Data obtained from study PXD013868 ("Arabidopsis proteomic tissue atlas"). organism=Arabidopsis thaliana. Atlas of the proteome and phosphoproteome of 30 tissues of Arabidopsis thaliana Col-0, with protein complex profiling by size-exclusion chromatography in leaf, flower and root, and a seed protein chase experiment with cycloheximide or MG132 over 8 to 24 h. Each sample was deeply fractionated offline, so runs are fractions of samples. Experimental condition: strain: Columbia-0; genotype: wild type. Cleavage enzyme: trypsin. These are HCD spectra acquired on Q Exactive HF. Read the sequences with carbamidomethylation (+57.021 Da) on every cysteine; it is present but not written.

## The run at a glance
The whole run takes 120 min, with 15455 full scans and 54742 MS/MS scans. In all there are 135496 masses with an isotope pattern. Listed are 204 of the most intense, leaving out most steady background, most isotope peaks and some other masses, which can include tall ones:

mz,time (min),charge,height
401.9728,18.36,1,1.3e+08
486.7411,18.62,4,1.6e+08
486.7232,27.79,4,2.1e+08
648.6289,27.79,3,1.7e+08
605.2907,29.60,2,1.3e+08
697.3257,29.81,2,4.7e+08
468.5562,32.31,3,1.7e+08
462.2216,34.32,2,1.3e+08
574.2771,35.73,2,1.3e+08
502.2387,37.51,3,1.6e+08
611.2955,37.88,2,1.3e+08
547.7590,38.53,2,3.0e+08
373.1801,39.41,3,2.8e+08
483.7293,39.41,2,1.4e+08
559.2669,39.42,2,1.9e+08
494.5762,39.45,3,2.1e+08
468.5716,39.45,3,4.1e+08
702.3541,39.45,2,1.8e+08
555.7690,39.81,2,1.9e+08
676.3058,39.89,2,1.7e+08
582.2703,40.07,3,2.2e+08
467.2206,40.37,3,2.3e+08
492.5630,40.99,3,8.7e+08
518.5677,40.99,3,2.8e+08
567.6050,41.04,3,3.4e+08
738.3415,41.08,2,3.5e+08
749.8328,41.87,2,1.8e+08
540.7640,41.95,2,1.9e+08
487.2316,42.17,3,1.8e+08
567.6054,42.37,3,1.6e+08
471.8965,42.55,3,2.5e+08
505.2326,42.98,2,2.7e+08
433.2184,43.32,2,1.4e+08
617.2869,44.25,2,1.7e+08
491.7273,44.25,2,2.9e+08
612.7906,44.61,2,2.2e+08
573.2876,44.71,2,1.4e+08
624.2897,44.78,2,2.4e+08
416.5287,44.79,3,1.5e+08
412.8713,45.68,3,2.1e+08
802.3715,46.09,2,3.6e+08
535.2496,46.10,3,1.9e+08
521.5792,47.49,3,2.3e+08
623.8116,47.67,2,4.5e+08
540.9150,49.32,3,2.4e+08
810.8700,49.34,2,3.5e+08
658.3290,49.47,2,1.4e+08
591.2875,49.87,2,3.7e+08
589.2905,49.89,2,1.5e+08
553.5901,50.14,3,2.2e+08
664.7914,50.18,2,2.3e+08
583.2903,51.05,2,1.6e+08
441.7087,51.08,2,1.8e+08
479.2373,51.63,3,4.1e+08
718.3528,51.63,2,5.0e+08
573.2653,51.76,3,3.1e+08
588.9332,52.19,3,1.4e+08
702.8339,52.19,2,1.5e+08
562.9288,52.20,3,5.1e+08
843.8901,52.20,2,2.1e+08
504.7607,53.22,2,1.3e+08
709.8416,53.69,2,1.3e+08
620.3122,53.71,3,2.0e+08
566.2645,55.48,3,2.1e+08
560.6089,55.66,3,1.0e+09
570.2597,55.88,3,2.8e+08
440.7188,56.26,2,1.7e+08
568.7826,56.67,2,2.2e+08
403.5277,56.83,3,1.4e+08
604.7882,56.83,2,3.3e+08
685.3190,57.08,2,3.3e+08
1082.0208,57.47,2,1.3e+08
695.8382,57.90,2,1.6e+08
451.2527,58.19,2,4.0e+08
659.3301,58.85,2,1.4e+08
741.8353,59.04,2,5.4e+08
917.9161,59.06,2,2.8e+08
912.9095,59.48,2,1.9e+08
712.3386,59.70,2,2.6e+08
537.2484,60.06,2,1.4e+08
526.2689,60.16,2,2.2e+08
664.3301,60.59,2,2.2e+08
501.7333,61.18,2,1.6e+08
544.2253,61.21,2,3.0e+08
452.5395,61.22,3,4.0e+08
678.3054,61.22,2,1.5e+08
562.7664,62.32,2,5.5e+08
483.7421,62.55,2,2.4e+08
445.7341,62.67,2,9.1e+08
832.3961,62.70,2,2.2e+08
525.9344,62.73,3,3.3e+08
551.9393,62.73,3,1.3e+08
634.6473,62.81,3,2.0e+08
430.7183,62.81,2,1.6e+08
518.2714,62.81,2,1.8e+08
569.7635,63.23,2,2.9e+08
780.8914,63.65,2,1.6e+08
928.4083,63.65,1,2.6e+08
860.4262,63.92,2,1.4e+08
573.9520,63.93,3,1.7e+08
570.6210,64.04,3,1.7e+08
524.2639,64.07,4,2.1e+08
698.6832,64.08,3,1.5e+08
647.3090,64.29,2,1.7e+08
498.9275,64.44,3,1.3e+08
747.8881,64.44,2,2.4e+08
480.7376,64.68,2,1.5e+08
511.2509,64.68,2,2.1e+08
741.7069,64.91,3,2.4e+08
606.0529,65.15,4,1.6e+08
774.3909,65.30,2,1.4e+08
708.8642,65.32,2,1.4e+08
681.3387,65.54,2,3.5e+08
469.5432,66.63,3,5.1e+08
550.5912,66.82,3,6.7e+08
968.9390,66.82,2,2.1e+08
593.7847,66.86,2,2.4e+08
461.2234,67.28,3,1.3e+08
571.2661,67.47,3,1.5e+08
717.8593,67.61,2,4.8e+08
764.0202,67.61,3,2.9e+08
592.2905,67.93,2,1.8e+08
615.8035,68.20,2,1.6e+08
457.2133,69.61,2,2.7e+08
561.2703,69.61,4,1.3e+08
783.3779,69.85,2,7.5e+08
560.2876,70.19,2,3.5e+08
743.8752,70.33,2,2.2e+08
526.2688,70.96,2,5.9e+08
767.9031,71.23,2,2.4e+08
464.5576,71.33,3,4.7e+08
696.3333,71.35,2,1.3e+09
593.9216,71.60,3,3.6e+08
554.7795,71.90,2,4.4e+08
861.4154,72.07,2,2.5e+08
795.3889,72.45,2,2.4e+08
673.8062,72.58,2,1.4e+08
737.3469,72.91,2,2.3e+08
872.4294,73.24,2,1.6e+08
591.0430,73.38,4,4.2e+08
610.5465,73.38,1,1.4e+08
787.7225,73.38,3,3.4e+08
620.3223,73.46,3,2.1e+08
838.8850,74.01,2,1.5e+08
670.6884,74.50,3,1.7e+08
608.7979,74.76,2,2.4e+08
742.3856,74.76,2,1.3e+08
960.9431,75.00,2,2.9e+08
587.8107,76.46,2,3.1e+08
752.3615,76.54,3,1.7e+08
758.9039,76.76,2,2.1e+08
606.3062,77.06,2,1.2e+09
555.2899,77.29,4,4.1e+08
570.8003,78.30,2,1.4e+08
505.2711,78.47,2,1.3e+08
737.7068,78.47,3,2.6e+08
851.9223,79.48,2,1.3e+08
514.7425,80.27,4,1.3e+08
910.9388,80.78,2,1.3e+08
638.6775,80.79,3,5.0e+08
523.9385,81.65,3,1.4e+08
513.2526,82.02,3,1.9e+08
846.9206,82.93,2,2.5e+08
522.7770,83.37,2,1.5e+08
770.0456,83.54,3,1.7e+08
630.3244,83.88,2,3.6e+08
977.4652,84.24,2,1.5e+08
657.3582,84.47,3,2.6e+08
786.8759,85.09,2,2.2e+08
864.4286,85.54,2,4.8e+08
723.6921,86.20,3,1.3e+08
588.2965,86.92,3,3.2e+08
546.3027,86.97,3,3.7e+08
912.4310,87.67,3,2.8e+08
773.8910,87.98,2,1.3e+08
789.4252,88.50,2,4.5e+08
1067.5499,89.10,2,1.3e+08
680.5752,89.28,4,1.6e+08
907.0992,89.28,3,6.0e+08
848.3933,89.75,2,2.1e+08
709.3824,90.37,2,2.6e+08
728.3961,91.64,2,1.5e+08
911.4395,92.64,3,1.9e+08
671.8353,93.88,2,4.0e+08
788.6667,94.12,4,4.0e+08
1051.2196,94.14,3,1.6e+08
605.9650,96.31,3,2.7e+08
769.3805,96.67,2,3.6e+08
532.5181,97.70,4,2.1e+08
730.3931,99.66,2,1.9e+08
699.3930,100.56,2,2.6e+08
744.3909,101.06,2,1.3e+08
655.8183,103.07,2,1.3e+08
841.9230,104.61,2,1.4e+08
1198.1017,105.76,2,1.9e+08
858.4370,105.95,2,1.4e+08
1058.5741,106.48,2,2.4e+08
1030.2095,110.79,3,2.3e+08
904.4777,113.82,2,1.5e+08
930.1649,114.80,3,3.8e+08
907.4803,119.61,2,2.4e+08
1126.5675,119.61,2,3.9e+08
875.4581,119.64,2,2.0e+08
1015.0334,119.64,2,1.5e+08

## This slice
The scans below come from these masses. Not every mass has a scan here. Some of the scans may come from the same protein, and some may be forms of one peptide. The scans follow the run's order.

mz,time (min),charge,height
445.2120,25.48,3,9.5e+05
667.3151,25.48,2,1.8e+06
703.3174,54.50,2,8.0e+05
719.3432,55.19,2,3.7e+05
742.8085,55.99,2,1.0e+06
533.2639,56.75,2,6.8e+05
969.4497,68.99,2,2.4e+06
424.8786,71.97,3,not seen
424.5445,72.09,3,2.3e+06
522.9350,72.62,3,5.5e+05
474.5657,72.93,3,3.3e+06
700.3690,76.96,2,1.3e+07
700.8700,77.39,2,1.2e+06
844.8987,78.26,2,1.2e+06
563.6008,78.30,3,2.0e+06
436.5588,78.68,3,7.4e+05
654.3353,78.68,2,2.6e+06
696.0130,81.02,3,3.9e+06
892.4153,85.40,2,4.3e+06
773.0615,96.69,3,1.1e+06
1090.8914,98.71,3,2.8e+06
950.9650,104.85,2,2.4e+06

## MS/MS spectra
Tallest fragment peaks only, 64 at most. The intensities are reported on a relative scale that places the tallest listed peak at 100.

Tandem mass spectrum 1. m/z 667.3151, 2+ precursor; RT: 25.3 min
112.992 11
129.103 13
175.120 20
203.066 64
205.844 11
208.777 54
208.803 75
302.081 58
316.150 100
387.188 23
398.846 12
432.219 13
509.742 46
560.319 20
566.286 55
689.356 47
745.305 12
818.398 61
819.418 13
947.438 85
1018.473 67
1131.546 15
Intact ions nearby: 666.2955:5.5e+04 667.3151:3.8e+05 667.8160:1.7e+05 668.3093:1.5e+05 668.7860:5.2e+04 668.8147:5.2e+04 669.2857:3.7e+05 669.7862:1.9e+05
Peak labels:
175.120  y1 +R
432.219  y3 +QE
560.319  y4 +K
689.356  y5 +E
818.398  y6 +E
947.438  y7 +E
1018.473  y8 +A
509.742  y8++
1131.546  y9 +L
566.286  y9++
203.066  b2 +SD
316.150  b3 +L
387.188  b4 +A
Plausible peptides:
#1 SDLAEEEKQER, 99%
From: KIN17-like protein (KIN17, Q9ZVU5)

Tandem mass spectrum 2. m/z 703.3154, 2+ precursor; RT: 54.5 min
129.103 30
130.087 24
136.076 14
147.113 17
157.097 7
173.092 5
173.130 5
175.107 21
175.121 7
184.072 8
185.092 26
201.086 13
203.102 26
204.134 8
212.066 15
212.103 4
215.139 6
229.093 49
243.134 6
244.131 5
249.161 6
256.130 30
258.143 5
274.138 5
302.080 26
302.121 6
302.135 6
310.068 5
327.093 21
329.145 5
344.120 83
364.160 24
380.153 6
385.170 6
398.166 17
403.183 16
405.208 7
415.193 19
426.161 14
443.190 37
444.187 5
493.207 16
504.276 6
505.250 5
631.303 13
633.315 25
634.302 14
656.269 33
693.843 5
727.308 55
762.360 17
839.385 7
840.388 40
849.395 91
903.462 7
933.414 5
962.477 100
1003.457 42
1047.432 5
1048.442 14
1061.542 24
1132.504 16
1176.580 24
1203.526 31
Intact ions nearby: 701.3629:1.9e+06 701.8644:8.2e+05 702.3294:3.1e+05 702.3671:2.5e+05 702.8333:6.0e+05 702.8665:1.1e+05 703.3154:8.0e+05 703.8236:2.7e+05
Peak labels:
147.113  y1 +K
204.134  y2 +G
364.160  y3 +C
493.207  y4 +E
656.269  y5 +Y
727.308  y6 +A
840.388  y7 +L
1003.457  y8 +Y
1132.504  y9 +E
1203.526  y10 +A
203.102  b2 +TT
274.138  b3 +A
403.183  b4 +E
129.103  y1-H2O
130.087  y1-NH3
185.092  b2-H2O
256.130  b3-H2O
385.170  b4-H2O
175.107  a2
302.135  internal-TAE
136.076  imm. Y
Plausible peptides:
#1 TTAEYLAYECGK, 99%
From: V-type proton ATPase subunit B2 (VHA-B2, Q9SZN1) (or a close relative)

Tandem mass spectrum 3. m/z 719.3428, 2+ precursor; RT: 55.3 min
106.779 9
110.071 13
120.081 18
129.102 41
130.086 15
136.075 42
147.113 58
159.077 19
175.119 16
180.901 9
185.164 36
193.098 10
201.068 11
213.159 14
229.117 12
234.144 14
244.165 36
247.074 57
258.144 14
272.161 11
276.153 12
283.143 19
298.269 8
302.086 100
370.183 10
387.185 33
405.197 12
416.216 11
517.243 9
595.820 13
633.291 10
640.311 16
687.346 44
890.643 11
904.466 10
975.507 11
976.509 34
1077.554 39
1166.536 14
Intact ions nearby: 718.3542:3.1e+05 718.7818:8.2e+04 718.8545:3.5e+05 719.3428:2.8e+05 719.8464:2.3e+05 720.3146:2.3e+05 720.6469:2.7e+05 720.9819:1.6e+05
Peak labels:
147.113  y1 +K
276.153  y2 +E
405.197  y3 +E
1166.536  y9
640.311  y10++ +L
159.077  b2 +SA
272.161  b3 +L
387.185  b4 +D
517.243  b9++
129.102  y1-H2O
130.086  y1-NH3
258.144  y2-H2O
244.165  a3
687.346  precursor-CH4SO++
Plausible peptides:
#1 SALDELM[+15.9949]KEEEK, 99%
From: KIN17-like protein (KIN17, Q9ZVU5) (or a close relative)

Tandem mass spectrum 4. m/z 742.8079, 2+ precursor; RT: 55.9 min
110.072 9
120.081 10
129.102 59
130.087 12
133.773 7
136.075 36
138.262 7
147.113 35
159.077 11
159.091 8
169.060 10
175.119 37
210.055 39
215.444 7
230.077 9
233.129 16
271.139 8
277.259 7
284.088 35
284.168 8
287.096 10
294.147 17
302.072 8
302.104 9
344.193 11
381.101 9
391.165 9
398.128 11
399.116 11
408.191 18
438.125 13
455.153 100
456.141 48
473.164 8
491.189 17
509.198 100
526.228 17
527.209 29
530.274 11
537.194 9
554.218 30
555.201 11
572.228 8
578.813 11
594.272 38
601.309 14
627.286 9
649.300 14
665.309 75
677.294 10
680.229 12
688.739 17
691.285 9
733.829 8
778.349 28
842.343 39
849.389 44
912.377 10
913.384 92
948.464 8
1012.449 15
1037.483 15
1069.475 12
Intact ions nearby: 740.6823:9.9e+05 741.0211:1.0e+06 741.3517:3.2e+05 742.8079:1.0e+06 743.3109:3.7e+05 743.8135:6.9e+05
Peak labels:
175.119  y1 +R
913.384  y7
1012.449  y8 +V
1069.475  y9 +G
473.164  b5
572.228  b6 +V
398.128  b4-H2O
399.116  b4-NH3
455.153  b5-H2O
456.141  b5-NH3
554.218  b6-H2O
555.201  b6-NH3
120.081  imm. F
159.091  imm. W
Plausible peptides:
#1 EDNGGVCFGWMGR, 65%
#2 other, 35%
From: Scarecrow-like protein 8 (SCL8, Q9FYR7), if the peptide is right

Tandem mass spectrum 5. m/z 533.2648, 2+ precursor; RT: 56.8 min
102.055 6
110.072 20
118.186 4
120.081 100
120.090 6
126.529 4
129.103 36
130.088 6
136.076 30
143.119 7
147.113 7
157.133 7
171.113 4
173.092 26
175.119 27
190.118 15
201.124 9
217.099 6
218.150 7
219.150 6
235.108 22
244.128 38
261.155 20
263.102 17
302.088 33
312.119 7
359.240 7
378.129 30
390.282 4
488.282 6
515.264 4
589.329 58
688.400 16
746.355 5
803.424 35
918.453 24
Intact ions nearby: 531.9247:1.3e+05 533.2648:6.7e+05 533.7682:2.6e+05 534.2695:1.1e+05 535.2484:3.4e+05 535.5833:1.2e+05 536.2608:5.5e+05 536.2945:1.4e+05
Peak labels:
175.119  y1 +R
359.240  y3 +IA
488.282  y4 +E
589.329  y5 +T
688.400  y6 +V
803.424  y7 +D
918.453  y8 +D
263.102  b2 +FD
378.129  b3 +D
235.108  a2
201.124  internal-VT
102.055  imm. E
120.081  imm. F
Plausible peptides:
#1 FDDVTEIAR, 99%
From: Large ribosomal subunit protein uL11z (RPL12A, P50883) (or a close relative)

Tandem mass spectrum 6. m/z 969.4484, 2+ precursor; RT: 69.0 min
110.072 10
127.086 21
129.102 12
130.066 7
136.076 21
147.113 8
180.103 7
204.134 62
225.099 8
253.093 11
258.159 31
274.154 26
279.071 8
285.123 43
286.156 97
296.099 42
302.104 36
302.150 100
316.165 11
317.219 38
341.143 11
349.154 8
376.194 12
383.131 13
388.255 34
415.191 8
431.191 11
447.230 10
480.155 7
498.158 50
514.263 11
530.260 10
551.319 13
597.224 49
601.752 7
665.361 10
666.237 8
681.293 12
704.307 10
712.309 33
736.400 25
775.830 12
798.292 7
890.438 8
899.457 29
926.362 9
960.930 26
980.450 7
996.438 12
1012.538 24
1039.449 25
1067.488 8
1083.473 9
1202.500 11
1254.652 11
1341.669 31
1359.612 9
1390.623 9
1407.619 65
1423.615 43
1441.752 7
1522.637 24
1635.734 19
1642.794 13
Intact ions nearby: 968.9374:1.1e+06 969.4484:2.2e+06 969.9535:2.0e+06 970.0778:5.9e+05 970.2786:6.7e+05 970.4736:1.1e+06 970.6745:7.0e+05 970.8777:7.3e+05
Peak labels:
147.113  y1 +K
204.134  y2 +G
317.219  y3 +I
388.255  y4 +A
551.319  y5 +Y
665.361  y6 +N
736.400  y7 +A
899.457  y8 +Y
1012.538  y9 +L
1254.652  y11 +NQ
1341.669  y12 +S
1642.794  y15 +SDV
890.438  y16++ +H
296.099  b2 +[+43.0058]-DH
383.131  b3 +S
498.158  b4 +D
597.224  b5 +V
798.292  b7 +SN
926.362  b8 +Q
1039.449  b9 +L
1202.500  b10 +Y
601.752  b10++
775.830  b13++ +ANY
129.102  y1-H2O
960.930  precursor-NH3++
225.099  internal-HS
349.154  internal-YAN
110.072  imm. H
136.076  imm. Y
Plausible peptides:
#1 [+43.0058]-DHSDVSNQLYANYAIGK, 80%
#2 other, 20%
From: V-type proton ATPase subunit B2 (VHA-B2, Q9SZN1) (or a close relative), if the peptide is right

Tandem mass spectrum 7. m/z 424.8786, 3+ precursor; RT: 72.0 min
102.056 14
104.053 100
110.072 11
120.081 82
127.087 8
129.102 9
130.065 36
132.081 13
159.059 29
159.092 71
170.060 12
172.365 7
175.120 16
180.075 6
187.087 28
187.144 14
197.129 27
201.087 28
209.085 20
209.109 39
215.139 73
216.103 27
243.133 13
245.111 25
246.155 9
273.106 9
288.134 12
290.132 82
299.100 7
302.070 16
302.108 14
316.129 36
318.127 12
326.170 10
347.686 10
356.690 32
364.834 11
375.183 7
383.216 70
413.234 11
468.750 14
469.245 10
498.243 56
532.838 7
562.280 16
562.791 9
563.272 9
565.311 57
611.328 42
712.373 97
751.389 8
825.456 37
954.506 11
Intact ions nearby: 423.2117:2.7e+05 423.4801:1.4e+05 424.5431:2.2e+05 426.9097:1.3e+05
Peak labels:
175.120  y1 +R
246.155  y2 +A
383.216  y3 +H
498.243  y4 +D
611.328  y5 +L
712.373  y6 +T
356.690  y6++
825.456  y7 +I
413.234  y7++
954.506  y8 +E
318.127  b2 +MW
347.686  y6-H2O++
468.750  y8-H2O++
469.245  y8-NH3++
562.280  y9-NH3++
290.132  a2
187.144  internal-IT-CO
197.129  internal-IT-H2O
215.139  internal-IT
243.133  internal-EI
288.134  internal-WE-CO
316.129  internal-WE
102.056  imm. E
104.053  imm. M
110.072  imm. H
159.092  imm. W
Plausible peptides:
#1 MWEITLDHAR via the M+1 peak, 99%
From: Calmodulin-binding protein 60 A (CBP60A, C0SVV6)

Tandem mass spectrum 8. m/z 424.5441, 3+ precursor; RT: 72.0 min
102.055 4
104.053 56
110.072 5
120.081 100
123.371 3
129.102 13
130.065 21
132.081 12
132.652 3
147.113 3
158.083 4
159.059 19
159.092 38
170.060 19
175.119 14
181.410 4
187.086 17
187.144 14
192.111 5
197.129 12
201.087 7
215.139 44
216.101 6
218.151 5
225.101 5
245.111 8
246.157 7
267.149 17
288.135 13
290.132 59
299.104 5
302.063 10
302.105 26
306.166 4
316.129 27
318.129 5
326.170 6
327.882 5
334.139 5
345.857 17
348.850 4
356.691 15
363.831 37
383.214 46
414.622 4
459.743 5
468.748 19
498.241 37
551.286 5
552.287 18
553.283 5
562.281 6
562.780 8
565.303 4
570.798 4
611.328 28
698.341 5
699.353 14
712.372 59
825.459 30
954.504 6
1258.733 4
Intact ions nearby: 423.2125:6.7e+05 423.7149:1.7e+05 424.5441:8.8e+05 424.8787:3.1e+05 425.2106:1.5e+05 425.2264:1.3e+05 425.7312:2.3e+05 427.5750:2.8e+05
Peak labels:
175.119  y1 +R
246.157  y2 +A
383.214  y3 +H
192.111  y3++
498.241  y4 +D
611.328  y5 +L
306.166  y5++
712.372  y6 +T
356.691  y6++
825.459  y7 +I
954.504  y8 +E
570.798  y9++ +W
318.129  b2 +MW
468.748  y8-H2O++
562.281  y9-NH3++
290.132  a2
187.144  internal-IT-CO
197.129  internal-IT-H2O
215.139  internal-IT
288.135  internal-WE-CO
316.129  internal-WE
102.055  imm. E
104.053  imm. M
110.072  imm. H
159.092  imm. W
562.780  y9-NH3++ 13C
Plausible peptides:
#1 MWEITLDHAR, 99%
From: Calmodulin-binding protein 60 A (CBP60A, C0SVV6)

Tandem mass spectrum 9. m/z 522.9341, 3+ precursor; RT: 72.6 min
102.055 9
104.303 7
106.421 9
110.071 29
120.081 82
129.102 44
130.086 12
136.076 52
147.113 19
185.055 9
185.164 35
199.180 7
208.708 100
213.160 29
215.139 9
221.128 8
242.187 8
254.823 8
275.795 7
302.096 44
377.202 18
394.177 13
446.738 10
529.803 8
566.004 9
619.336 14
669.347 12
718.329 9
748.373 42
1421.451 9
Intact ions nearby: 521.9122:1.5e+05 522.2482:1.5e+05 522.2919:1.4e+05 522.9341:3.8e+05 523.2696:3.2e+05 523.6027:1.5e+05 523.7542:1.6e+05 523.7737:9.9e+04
Peak labels:
147.113  y1 +K
377.202  y3 +TE
619.336  y5 +EL
748.373  b6
129.102  y1-H2O
130.086  y1-NH3
102.055  a1
120.081  imm. F
Plausible peptides:
#1 EKTLEFAEELTEK, 90%
From: Tetratricopeptide SHNi-TPR domain-containing protein (At4g37210, A0A654FW96)

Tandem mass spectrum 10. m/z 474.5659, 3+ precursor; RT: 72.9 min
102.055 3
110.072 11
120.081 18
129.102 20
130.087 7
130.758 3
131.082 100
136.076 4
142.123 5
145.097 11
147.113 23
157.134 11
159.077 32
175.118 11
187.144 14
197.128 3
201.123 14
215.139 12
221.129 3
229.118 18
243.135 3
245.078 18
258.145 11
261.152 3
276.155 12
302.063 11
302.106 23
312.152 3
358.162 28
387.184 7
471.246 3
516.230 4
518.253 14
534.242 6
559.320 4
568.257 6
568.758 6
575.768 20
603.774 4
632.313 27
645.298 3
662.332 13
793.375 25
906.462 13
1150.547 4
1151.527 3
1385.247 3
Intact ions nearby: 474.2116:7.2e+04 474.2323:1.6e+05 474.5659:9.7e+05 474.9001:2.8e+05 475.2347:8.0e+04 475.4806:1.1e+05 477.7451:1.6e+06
Against scan 3, the neutral mass is about 16.00 Da lighter. Shared peaks include that scan's b2, b4, y1 and y2. Shifted by that mass, divided by the ion's charge: scan 3's y9 to 1150.547, y10++ to 632.313.
Peak labels:
147.113  y1 +K
276.155  y2 +E
534.242  y4 +EE
662.332  y5 +K
793.375  y6 +M
906.462  y7 +L
518.253  y8++ +E
1150.547  y9 +D
575.768  y9++
632.313  y10++ +L
159.077  b2 +SA
387.184  b4 +LD
516.230  b5 +E
129.102  y1-H2O
130.087  y1-NH3
258.145  y2-H2O
645.298  y5-NH3
131.082  a2
201.123  internal-LD-CO
215.139  internal-EL-CO
229.118  internal-LD
243.135  internal-EL
245.078  internal-DE
358.162  internal-LDE
471.246  internal-LDEL
102.055  imm. E
Plausible peptides:
#1 SALDELMKEEEK, 99%
From: KIN17-like protein (KIN17, Q9ZVU5) (or a close relative)

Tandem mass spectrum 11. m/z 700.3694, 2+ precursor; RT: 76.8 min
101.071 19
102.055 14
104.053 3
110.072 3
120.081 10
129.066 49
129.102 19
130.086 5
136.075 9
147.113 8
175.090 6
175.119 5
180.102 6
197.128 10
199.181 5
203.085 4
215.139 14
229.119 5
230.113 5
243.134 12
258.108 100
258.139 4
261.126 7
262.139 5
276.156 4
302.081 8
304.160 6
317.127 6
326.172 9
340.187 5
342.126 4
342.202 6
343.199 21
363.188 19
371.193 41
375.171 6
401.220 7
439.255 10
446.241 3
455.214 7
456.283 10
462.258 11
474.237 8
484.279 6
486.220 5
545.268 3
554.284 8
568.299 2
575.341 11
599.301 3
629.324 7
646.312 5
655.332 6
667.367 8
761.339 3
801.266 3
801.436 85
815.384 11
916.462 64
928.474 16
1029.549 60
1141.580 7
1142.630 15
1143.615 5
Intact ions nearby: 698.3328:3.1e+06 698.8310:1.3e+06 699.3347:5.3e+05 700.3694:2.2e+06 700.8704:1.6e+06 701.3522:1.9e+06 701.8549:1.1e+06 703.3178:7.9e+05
Peak labels:
147.113  y1 +K
262.139  y2 +D
363.188  y3 +T
462.258  y4 +V
575.341  y5 +L
801.436  y7 +PE
401.220  y7++
916.462  y8 +D
1029.549  y9 +L
1142.630  y10 +I
129.066  b2 +GA
258.108  b3 +E
371.193  b4 +I
484.279  b5 +L
599.301  b6 +D
129.102  y1-H2O
130.086  y1-NH3
101.071  a2
230.113  a3
343.199  a4
456.283  a5
215.139  internal-EI-CO
229.119  internal-LD
243.134  internal-EI
326.172  internal-LDP
340.187  internal-PEL
342.202  internal-ILD
439.255  internal-ILDP
455.214  internal-LDPE
655.332  internal-PELVTD
102.055  imm. E
Plausible peptides:
#1 GAEILDPELVTDK, 99%
From: Serine/threonine-protein kinase BRI1-like 1 (BRL1, Q9ZWC8) (or a close relative)
Probably co-isolated: IM[+15.9949]NVLGEPIDER [z=2] - y1 175.119, b2 261.126, y2 304.160, b3 375.171, b4 474.237, y5 629.324, y8 928.474, y10 1141.580

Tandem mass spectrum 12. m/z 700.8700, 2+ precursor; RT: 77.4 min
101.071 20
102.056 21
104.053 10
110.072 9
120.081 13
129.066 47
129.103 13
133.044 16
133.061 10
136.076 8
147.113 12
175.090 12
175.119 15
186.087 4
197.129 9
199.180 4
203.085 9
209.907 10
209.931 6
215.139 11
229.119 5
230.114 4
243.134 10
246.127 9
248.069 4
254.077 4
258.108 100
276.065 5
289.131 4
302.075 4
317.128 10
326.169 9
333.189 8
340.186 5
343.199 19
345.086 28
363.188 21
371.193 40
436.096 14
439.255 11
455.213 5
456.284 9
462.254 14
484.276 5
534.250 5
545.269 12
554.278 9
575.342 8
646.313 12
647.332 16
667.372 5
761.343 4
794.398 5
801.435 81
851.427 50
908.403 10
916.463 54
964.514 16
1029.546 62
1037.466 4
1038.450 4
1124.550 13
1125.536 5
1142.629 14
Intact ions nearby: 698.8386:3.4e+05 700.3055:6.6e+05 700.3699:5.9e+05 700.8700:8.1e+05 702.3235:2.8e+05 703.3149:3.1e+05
Peak labels:
147.113  y1 +K
363.188  y3 +TD
462.254  y4 +V
575.342  y5 +L
801.435  y7 +PE
916.463  y8 +D
1029.546  y9 +L
1142.629  y10 +I
129.066  b2 +GA
258.108  b3 +E
371.193  b4 +I
484.276  b5 +L
129.103  y1-H2O
101.071  a2
230.114  a3
343.199  a4
456.284  a5
215.139  internal-EI-CO
229.119  internal-LD
243.134  internal-EI
326.169  internal-LDP
340.186  internal-PEL
439.255  internal-ILDP
455.213  internal-LDPE
102.056  imm. E
Plausible peptides:
#1 GAEILDPELVTDK via the M+1 peak, 99%
From: Serine/threonine-protein kinase BRI1-like 1 (BRL1, Q9ZWC8) (or a close relative)

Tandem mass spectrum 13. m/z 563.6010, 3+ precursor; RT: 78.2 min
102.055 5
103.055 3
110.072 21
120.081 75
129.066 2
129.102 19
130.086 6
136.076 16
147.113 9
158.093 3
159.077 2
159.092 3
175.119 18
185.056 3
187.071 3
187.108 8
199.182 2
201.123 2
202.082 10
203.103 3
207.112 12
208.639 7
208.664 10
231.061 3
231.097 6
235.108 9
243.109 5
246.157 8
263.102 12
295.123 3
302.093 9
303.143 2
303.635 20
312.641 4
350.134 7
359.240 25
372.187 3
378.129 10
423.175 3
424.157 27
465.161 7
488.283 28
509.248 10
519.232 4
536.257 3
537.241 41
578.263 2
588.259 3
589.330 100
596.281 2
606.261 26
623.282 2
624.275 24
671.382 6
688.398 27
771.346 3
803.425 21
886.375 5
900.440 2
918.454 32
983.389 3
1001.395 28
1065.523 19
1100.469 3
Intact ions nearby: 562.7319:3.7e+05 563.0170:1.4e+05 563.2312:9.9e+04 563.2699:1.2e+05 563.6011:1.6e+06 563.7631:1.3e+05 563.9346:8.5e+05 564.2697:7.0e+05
Against scan 5, the neutral mass is about 623.27 Da heavier. Recurring here: scan 5's y1, y3, y4, y5, y6, y7 and y8. Shifted by that mass: that scan's b2 to 886.375 (b8 here), b3 to 1001.395 (b9 here).
Peak labels:
175.119  y1 +R
246.157  y2 +A
359.240  y3 +I
488.283  y4 +E
589.330  y5 +T
688.398  y6 +V
803.425  y7 +D
918.454  y8 +D
1065.523  y9 +F
424.157  b4
537.241  b5 +I
624.275  b6 +S
312.641  b6++
771.346  b7 +F
886.375  b8 +D
1001.395  b9 +D
1100.469  b10 +V
158.093  y1-NH3
671.382  y6-NH3
900.440  y8-H2O
519.232  b5-H2O
606.261  b6-H2O
303.635  b6-H2O++
983.389  b9-H2O
509.248  a5
596.281  a6
201.123  internal-IS
203.103  internal-TE-CO
207.112  internal-SF-CO
231.061  internal-DD
231.097  internal-TE
235.108  internal-SF
263.102  internal-FD
350.134  internal-SFD
372.187  internal-GNIS
378.129  internal-FDD
465.161  internal-SFDD
102.055  imm. E
110.072  imm. H
120.081  imm. F
Plausible peptides:
#1 HN[+0.9840]GNISFDDVTEIAR, 85%
#2 HNGN[+0.9840]ISFDDVTEIAR, 10%
Too few site-determining ions to place the modification firmly.
From: Large ribosomal subunit protein uL11z (RPL12A, P50883) (or a close relative)

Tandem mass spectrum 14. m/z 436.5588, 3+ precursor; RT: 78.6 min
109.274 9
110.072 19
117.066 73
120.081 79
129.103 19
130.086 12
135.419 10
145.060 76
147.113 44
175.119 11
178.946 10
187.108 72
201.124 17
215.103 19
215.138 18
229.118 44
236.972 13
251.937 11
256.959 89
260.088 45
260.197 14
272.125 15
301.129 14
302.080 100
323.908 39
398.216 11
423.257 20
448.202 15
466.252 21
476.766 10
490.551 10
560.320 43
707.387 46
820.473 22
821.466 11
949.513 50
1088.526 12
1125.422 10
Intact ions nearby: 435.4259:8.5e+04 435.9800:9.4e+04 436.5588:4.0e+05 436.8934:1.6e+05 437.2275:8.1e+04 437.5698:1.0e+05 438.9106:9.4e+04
Peak labels:
147.113  y1 +K
260.197  y2 +L
423.257  y3 +Y
560.320  y4 +H
707.387  y5 +F
820.473  y6 +L
949.513  y7 +E
145.060  b2 +SG
260.088  b3 +D
129.103  y1-H2O
130.086  y1-NH3
466.252  y7-H2O++
117.066  a2
187.108  internal-DV-CO
201.124  internal-VE-CO
215.103  internal-DV
229.118  internal-VE
272.125  internal-GDV
301.129  internal-HY
398.216  internal-LFH
110.072  imm. H
120.081  imm. F
Plausible peptides:
#1 SGDVELFHYLK, 99%
From: Serine/threonine-protein kinase BRI1-like 1 (BRL1, Q9ZWC8)

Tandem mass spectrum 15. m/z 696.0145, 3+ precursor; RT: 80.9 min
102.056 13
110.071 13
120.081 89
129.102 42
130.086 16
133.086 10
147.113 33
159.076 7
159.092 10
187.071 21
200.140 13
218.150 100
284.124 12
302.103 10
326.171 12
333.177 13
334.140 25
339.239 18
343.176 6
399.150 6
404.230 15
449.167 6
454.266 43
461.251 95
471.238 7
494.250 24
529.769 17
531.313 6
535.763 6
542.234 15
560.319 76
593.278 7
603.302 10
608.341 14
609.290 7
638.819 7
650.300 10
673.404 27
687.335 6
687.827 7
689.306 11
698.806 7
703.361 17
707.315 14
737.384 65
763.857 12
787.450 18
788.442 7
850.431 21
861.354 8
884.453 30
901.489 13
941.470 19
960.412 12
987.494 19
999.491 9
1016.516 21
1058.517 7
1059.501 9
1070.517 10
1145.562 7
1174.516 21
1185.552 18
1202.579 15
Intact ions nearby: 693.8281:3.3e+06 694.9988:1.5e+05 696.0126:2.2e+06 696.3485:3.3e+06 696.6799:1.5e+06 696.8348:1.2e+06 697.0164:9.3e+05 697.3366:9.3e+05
Peak labels:
147.113  y1 +K
218.150  y2 +A
404.230  y3 +W
461.251  y4 +G
560.319  y5 +V
673.404  y6 +L
787.450  y7 +N
901.489  y8 +N
1016.516  y9 +D
1145.562  y10 +E
1202.579  y11 +G
339.239  b3 +KPI
454.266  b4 +D
608.341  b6 +PG
737.384  b7 +E
884.453  b8 +F
941.470  b9 +G
471.238  b9++
1070.517  b10 +E
535.763  b10++
1185.552  b11 +D
593.278  b11++
650.300  b12++ +N
707.315  b13++ +N
763.857  b14++ +L
129.102  y1-H2O
130.086  y1-NH3
200.140  y2-H2O
999.491  y9-NH3
698.806  b13-NH3++
284.124  internal-PGE
326.171  internal-PID
343.176  internal-VGW
399.150  internal-DPGE
449.167  internal-FGED
609.290  internal-PIDPGE
102.056  imm. E
120.081  imm. F
159.092  imm. W
Plausible peptides:
#1 KPIDPGEFGEDNNLVGWAK, 99%
From: Serine/threonine-protein kinase BRI1-like 1 (BRL1, Q9ZWC8)
Probably co-isolated: DAFAHFGDVVDAK [z=2] - b2 187.071, y3 333.177, b3 334.140, y5 531.313, b5 542.234, b6 689.306, y7 703.361, y8 850.431, b8 861.354, y9 987.494, b11 1174.516

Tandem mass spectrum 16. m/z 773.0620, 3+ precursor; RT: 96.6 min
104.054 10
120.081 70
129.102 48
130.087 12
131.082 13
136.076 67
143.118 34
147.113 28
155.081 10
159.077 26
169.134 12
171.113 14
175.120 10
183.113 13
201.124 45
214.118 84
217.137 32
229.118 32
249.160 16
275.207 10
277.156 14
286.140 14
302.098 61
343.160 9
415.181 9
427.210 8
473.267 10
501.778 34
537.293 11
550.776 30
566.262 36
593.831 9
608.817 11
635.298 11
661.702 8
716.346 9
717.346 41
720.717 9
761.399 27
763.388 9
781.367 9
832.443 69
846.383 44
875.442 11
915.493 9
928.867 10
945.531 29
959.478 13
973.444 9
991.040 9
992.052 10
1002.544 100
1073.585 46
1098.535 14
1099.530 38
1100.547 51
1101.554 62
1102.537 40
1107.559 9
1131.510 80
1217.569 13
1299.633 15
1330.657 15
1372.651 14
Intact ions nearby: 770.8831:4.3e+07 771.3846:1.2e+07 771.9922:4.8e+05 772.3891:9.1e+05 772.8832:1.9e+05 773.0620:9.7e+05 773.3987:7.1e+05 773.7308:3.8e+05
Peak labels:
147.113  y1 +K
275.207  y2 +K
761.399  y6
832.443  y7 +A
945.531  y8 +L
473.267  y8++
1002.544  y9 +G
501.778  y9++
1073.585  y10 +A
537.293  y10++
593.831  y11++ +L
159.077  b2 +SA
717.346  b7
846.383  b8 +E
959.478  b9 +I
1131.510  b11 +GD
566.262  b11++
1372.651  b14 +LAG
129.102  y1-H2O
130.087  y1-NH3
415.181  b8-NH3++
131.082  a2
286.140  internal-IGD
Plausible peptides:
#1 SASDKEVEIGDLAGLAEDLEKK, 99%
From: Tetratricopeptide SHNi-TPR domain-containing protein (At4g37210, A0A654FW96)

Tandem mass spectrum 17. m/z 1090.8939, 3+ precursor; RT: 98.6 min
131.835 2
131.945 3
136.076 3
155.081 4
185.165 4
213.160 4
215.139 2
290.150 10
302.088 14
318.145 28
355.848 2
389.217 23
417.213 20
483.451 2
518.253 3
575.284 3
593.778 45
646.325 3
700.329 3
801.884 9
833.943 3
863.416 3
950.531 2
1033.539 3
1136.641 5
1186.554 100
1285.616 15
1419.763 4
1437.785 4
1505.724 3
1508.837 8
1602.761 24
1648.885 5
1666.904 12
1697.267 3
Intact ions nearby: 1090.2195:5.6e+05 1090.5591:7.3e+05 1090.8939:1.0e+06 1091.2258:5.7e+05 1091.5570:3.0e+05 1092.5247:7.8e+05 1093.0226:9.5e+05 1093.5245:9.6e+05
Peak labels:
700.329  y5
863.416  y6 +Y
1186.554  y9 +PPE
593.778  y9++
1285.616  y10 +V
1505.724  y12 +GY
1602.761  y13 +P
801.884  y13++
213.160  b2 +LV
950.531  b9
1136.641  b11 +SV
1437.785  b14 +STL
1508.837  b15 +A
1666.904  b17 +GT
833.943  b17++
1419.763  b14-H2O
1648.885  b17-H2O
185.165  a2
155.081  internal-PG
215.139  internal-TL
318.145  internal-PGY
417.213  internal-PGYV
136.076  imm. Y
Plausible peptides:
#1 LVSALDTHLSVSTLAGTPGYVPPEYYQSFR via the M+2 peak, 90%
From: Serine/threonine-protein kinase BRI1-like 1 (BRL1, Q9ZWC8) (or a close relative)

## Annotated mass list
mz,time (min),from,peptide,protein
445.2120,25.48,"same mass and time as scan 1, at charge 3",SDLAEEEKQER,KIN17
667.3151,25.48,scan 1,SDLAEEEKQER,KIN17
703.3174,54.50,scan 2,TTAEYLAYECGK,VHA-B2 (or a close relative)
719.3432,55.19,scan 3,SALDELM[+15.9949]KEEEK,KIN17 (or a close relative)
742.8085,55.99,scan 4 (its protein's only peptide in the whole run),EDNGGVCFGWMGR (uncertain),"SCL8, if the peptide is right (rests on one peptide)"
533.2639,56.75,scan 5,FDDVTEIAR,RPL12A (or a close relative)
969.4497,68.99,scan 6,[+43.0058]-DHSDVSNQLYANYAIGK (uncertain),"VHA-B2 (or a close relative), if the peptide is right"
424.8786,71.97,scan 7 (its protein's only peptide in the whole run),MWEITLDHAR via the M+1 peak,CBP60A (rests on one peptide)
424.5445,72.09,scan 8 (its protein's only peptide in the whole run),MWEITLDHAR,CBP60A (rests on one peptide)
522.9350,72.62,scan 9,EKTLEFAEELTEK,Tetratricopeptide SHNi-TPR domain-containing protein (A0A654FW96)
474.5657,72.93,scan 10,SALDELMKEEEK,KIN17 (or a close relative)
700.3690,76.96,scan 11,GAEILDPELVTDK,BRL1 (or a close relative)
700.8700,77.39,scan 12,GAEILDPELVTDK via the M+1 peak,BRL1 (or a close relative)
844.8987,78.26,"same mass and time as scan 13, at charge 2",HN[+0.9840]GNISFDDVTEIAR (site uncertain),RPL12A (or a close relative)
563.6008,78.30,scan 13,HN[+0.9840]GNISFDDVTEIAR (site uncertain),RPL12A (or a close relative)
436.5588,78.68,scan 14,SGDVELFHYLK,BRL1
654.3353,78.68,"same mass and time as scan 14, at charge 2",SGDVELFHYLK,BRL1
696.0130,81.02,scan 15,KPIDPGEFGEDNNLVGWAK,BRL1
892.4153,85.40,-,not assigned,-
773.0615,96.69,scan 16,SASDKEVEIGDLAGLAEDLEKK,Tetratricopeptide SHNi-TPR domain-containing protein (A0A654FW96)
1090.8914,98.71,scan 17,LVSALDTHLSVSTLAGTPGYVPPEYYQSFR via the M+2 peak,BRL1 (or a close relative)
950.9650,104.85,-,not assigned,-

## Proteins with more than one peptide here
- Scans 1, 3 and 10: 2 peptides of KIN17-like protein (KIN17, Q9ZVU5). These scans cover residues 161-171 and 275-286 of its 411 residues. 1 of the peptides could also come from a close relative.
- Scans 5 and 13: 2 peptides of Large ribosomal subunit protein uL11z (RPL12A, P50883). These scans cover residues 101-115 of its 166 residues. Each could also come from a close relative.
- Scans 9 and 16: 2 peptides of Tetratricopeptide SHNi-TPR domain-containing protein (At4g37210, A0A654FW96). These scans cover residues 74-86 and 354-375 of its 492 residues.
- Scans 11, 12, 14, 15 and 17: 4 peptides of Serine/threonine-protein kinase BRI1-like 1 (BRL1, Q9ZWC8). These scans cover residues 1011-1040, 1062-1080 and 1088-1111 of its 1166 residues. 2 of the peptides could also come from a close relative.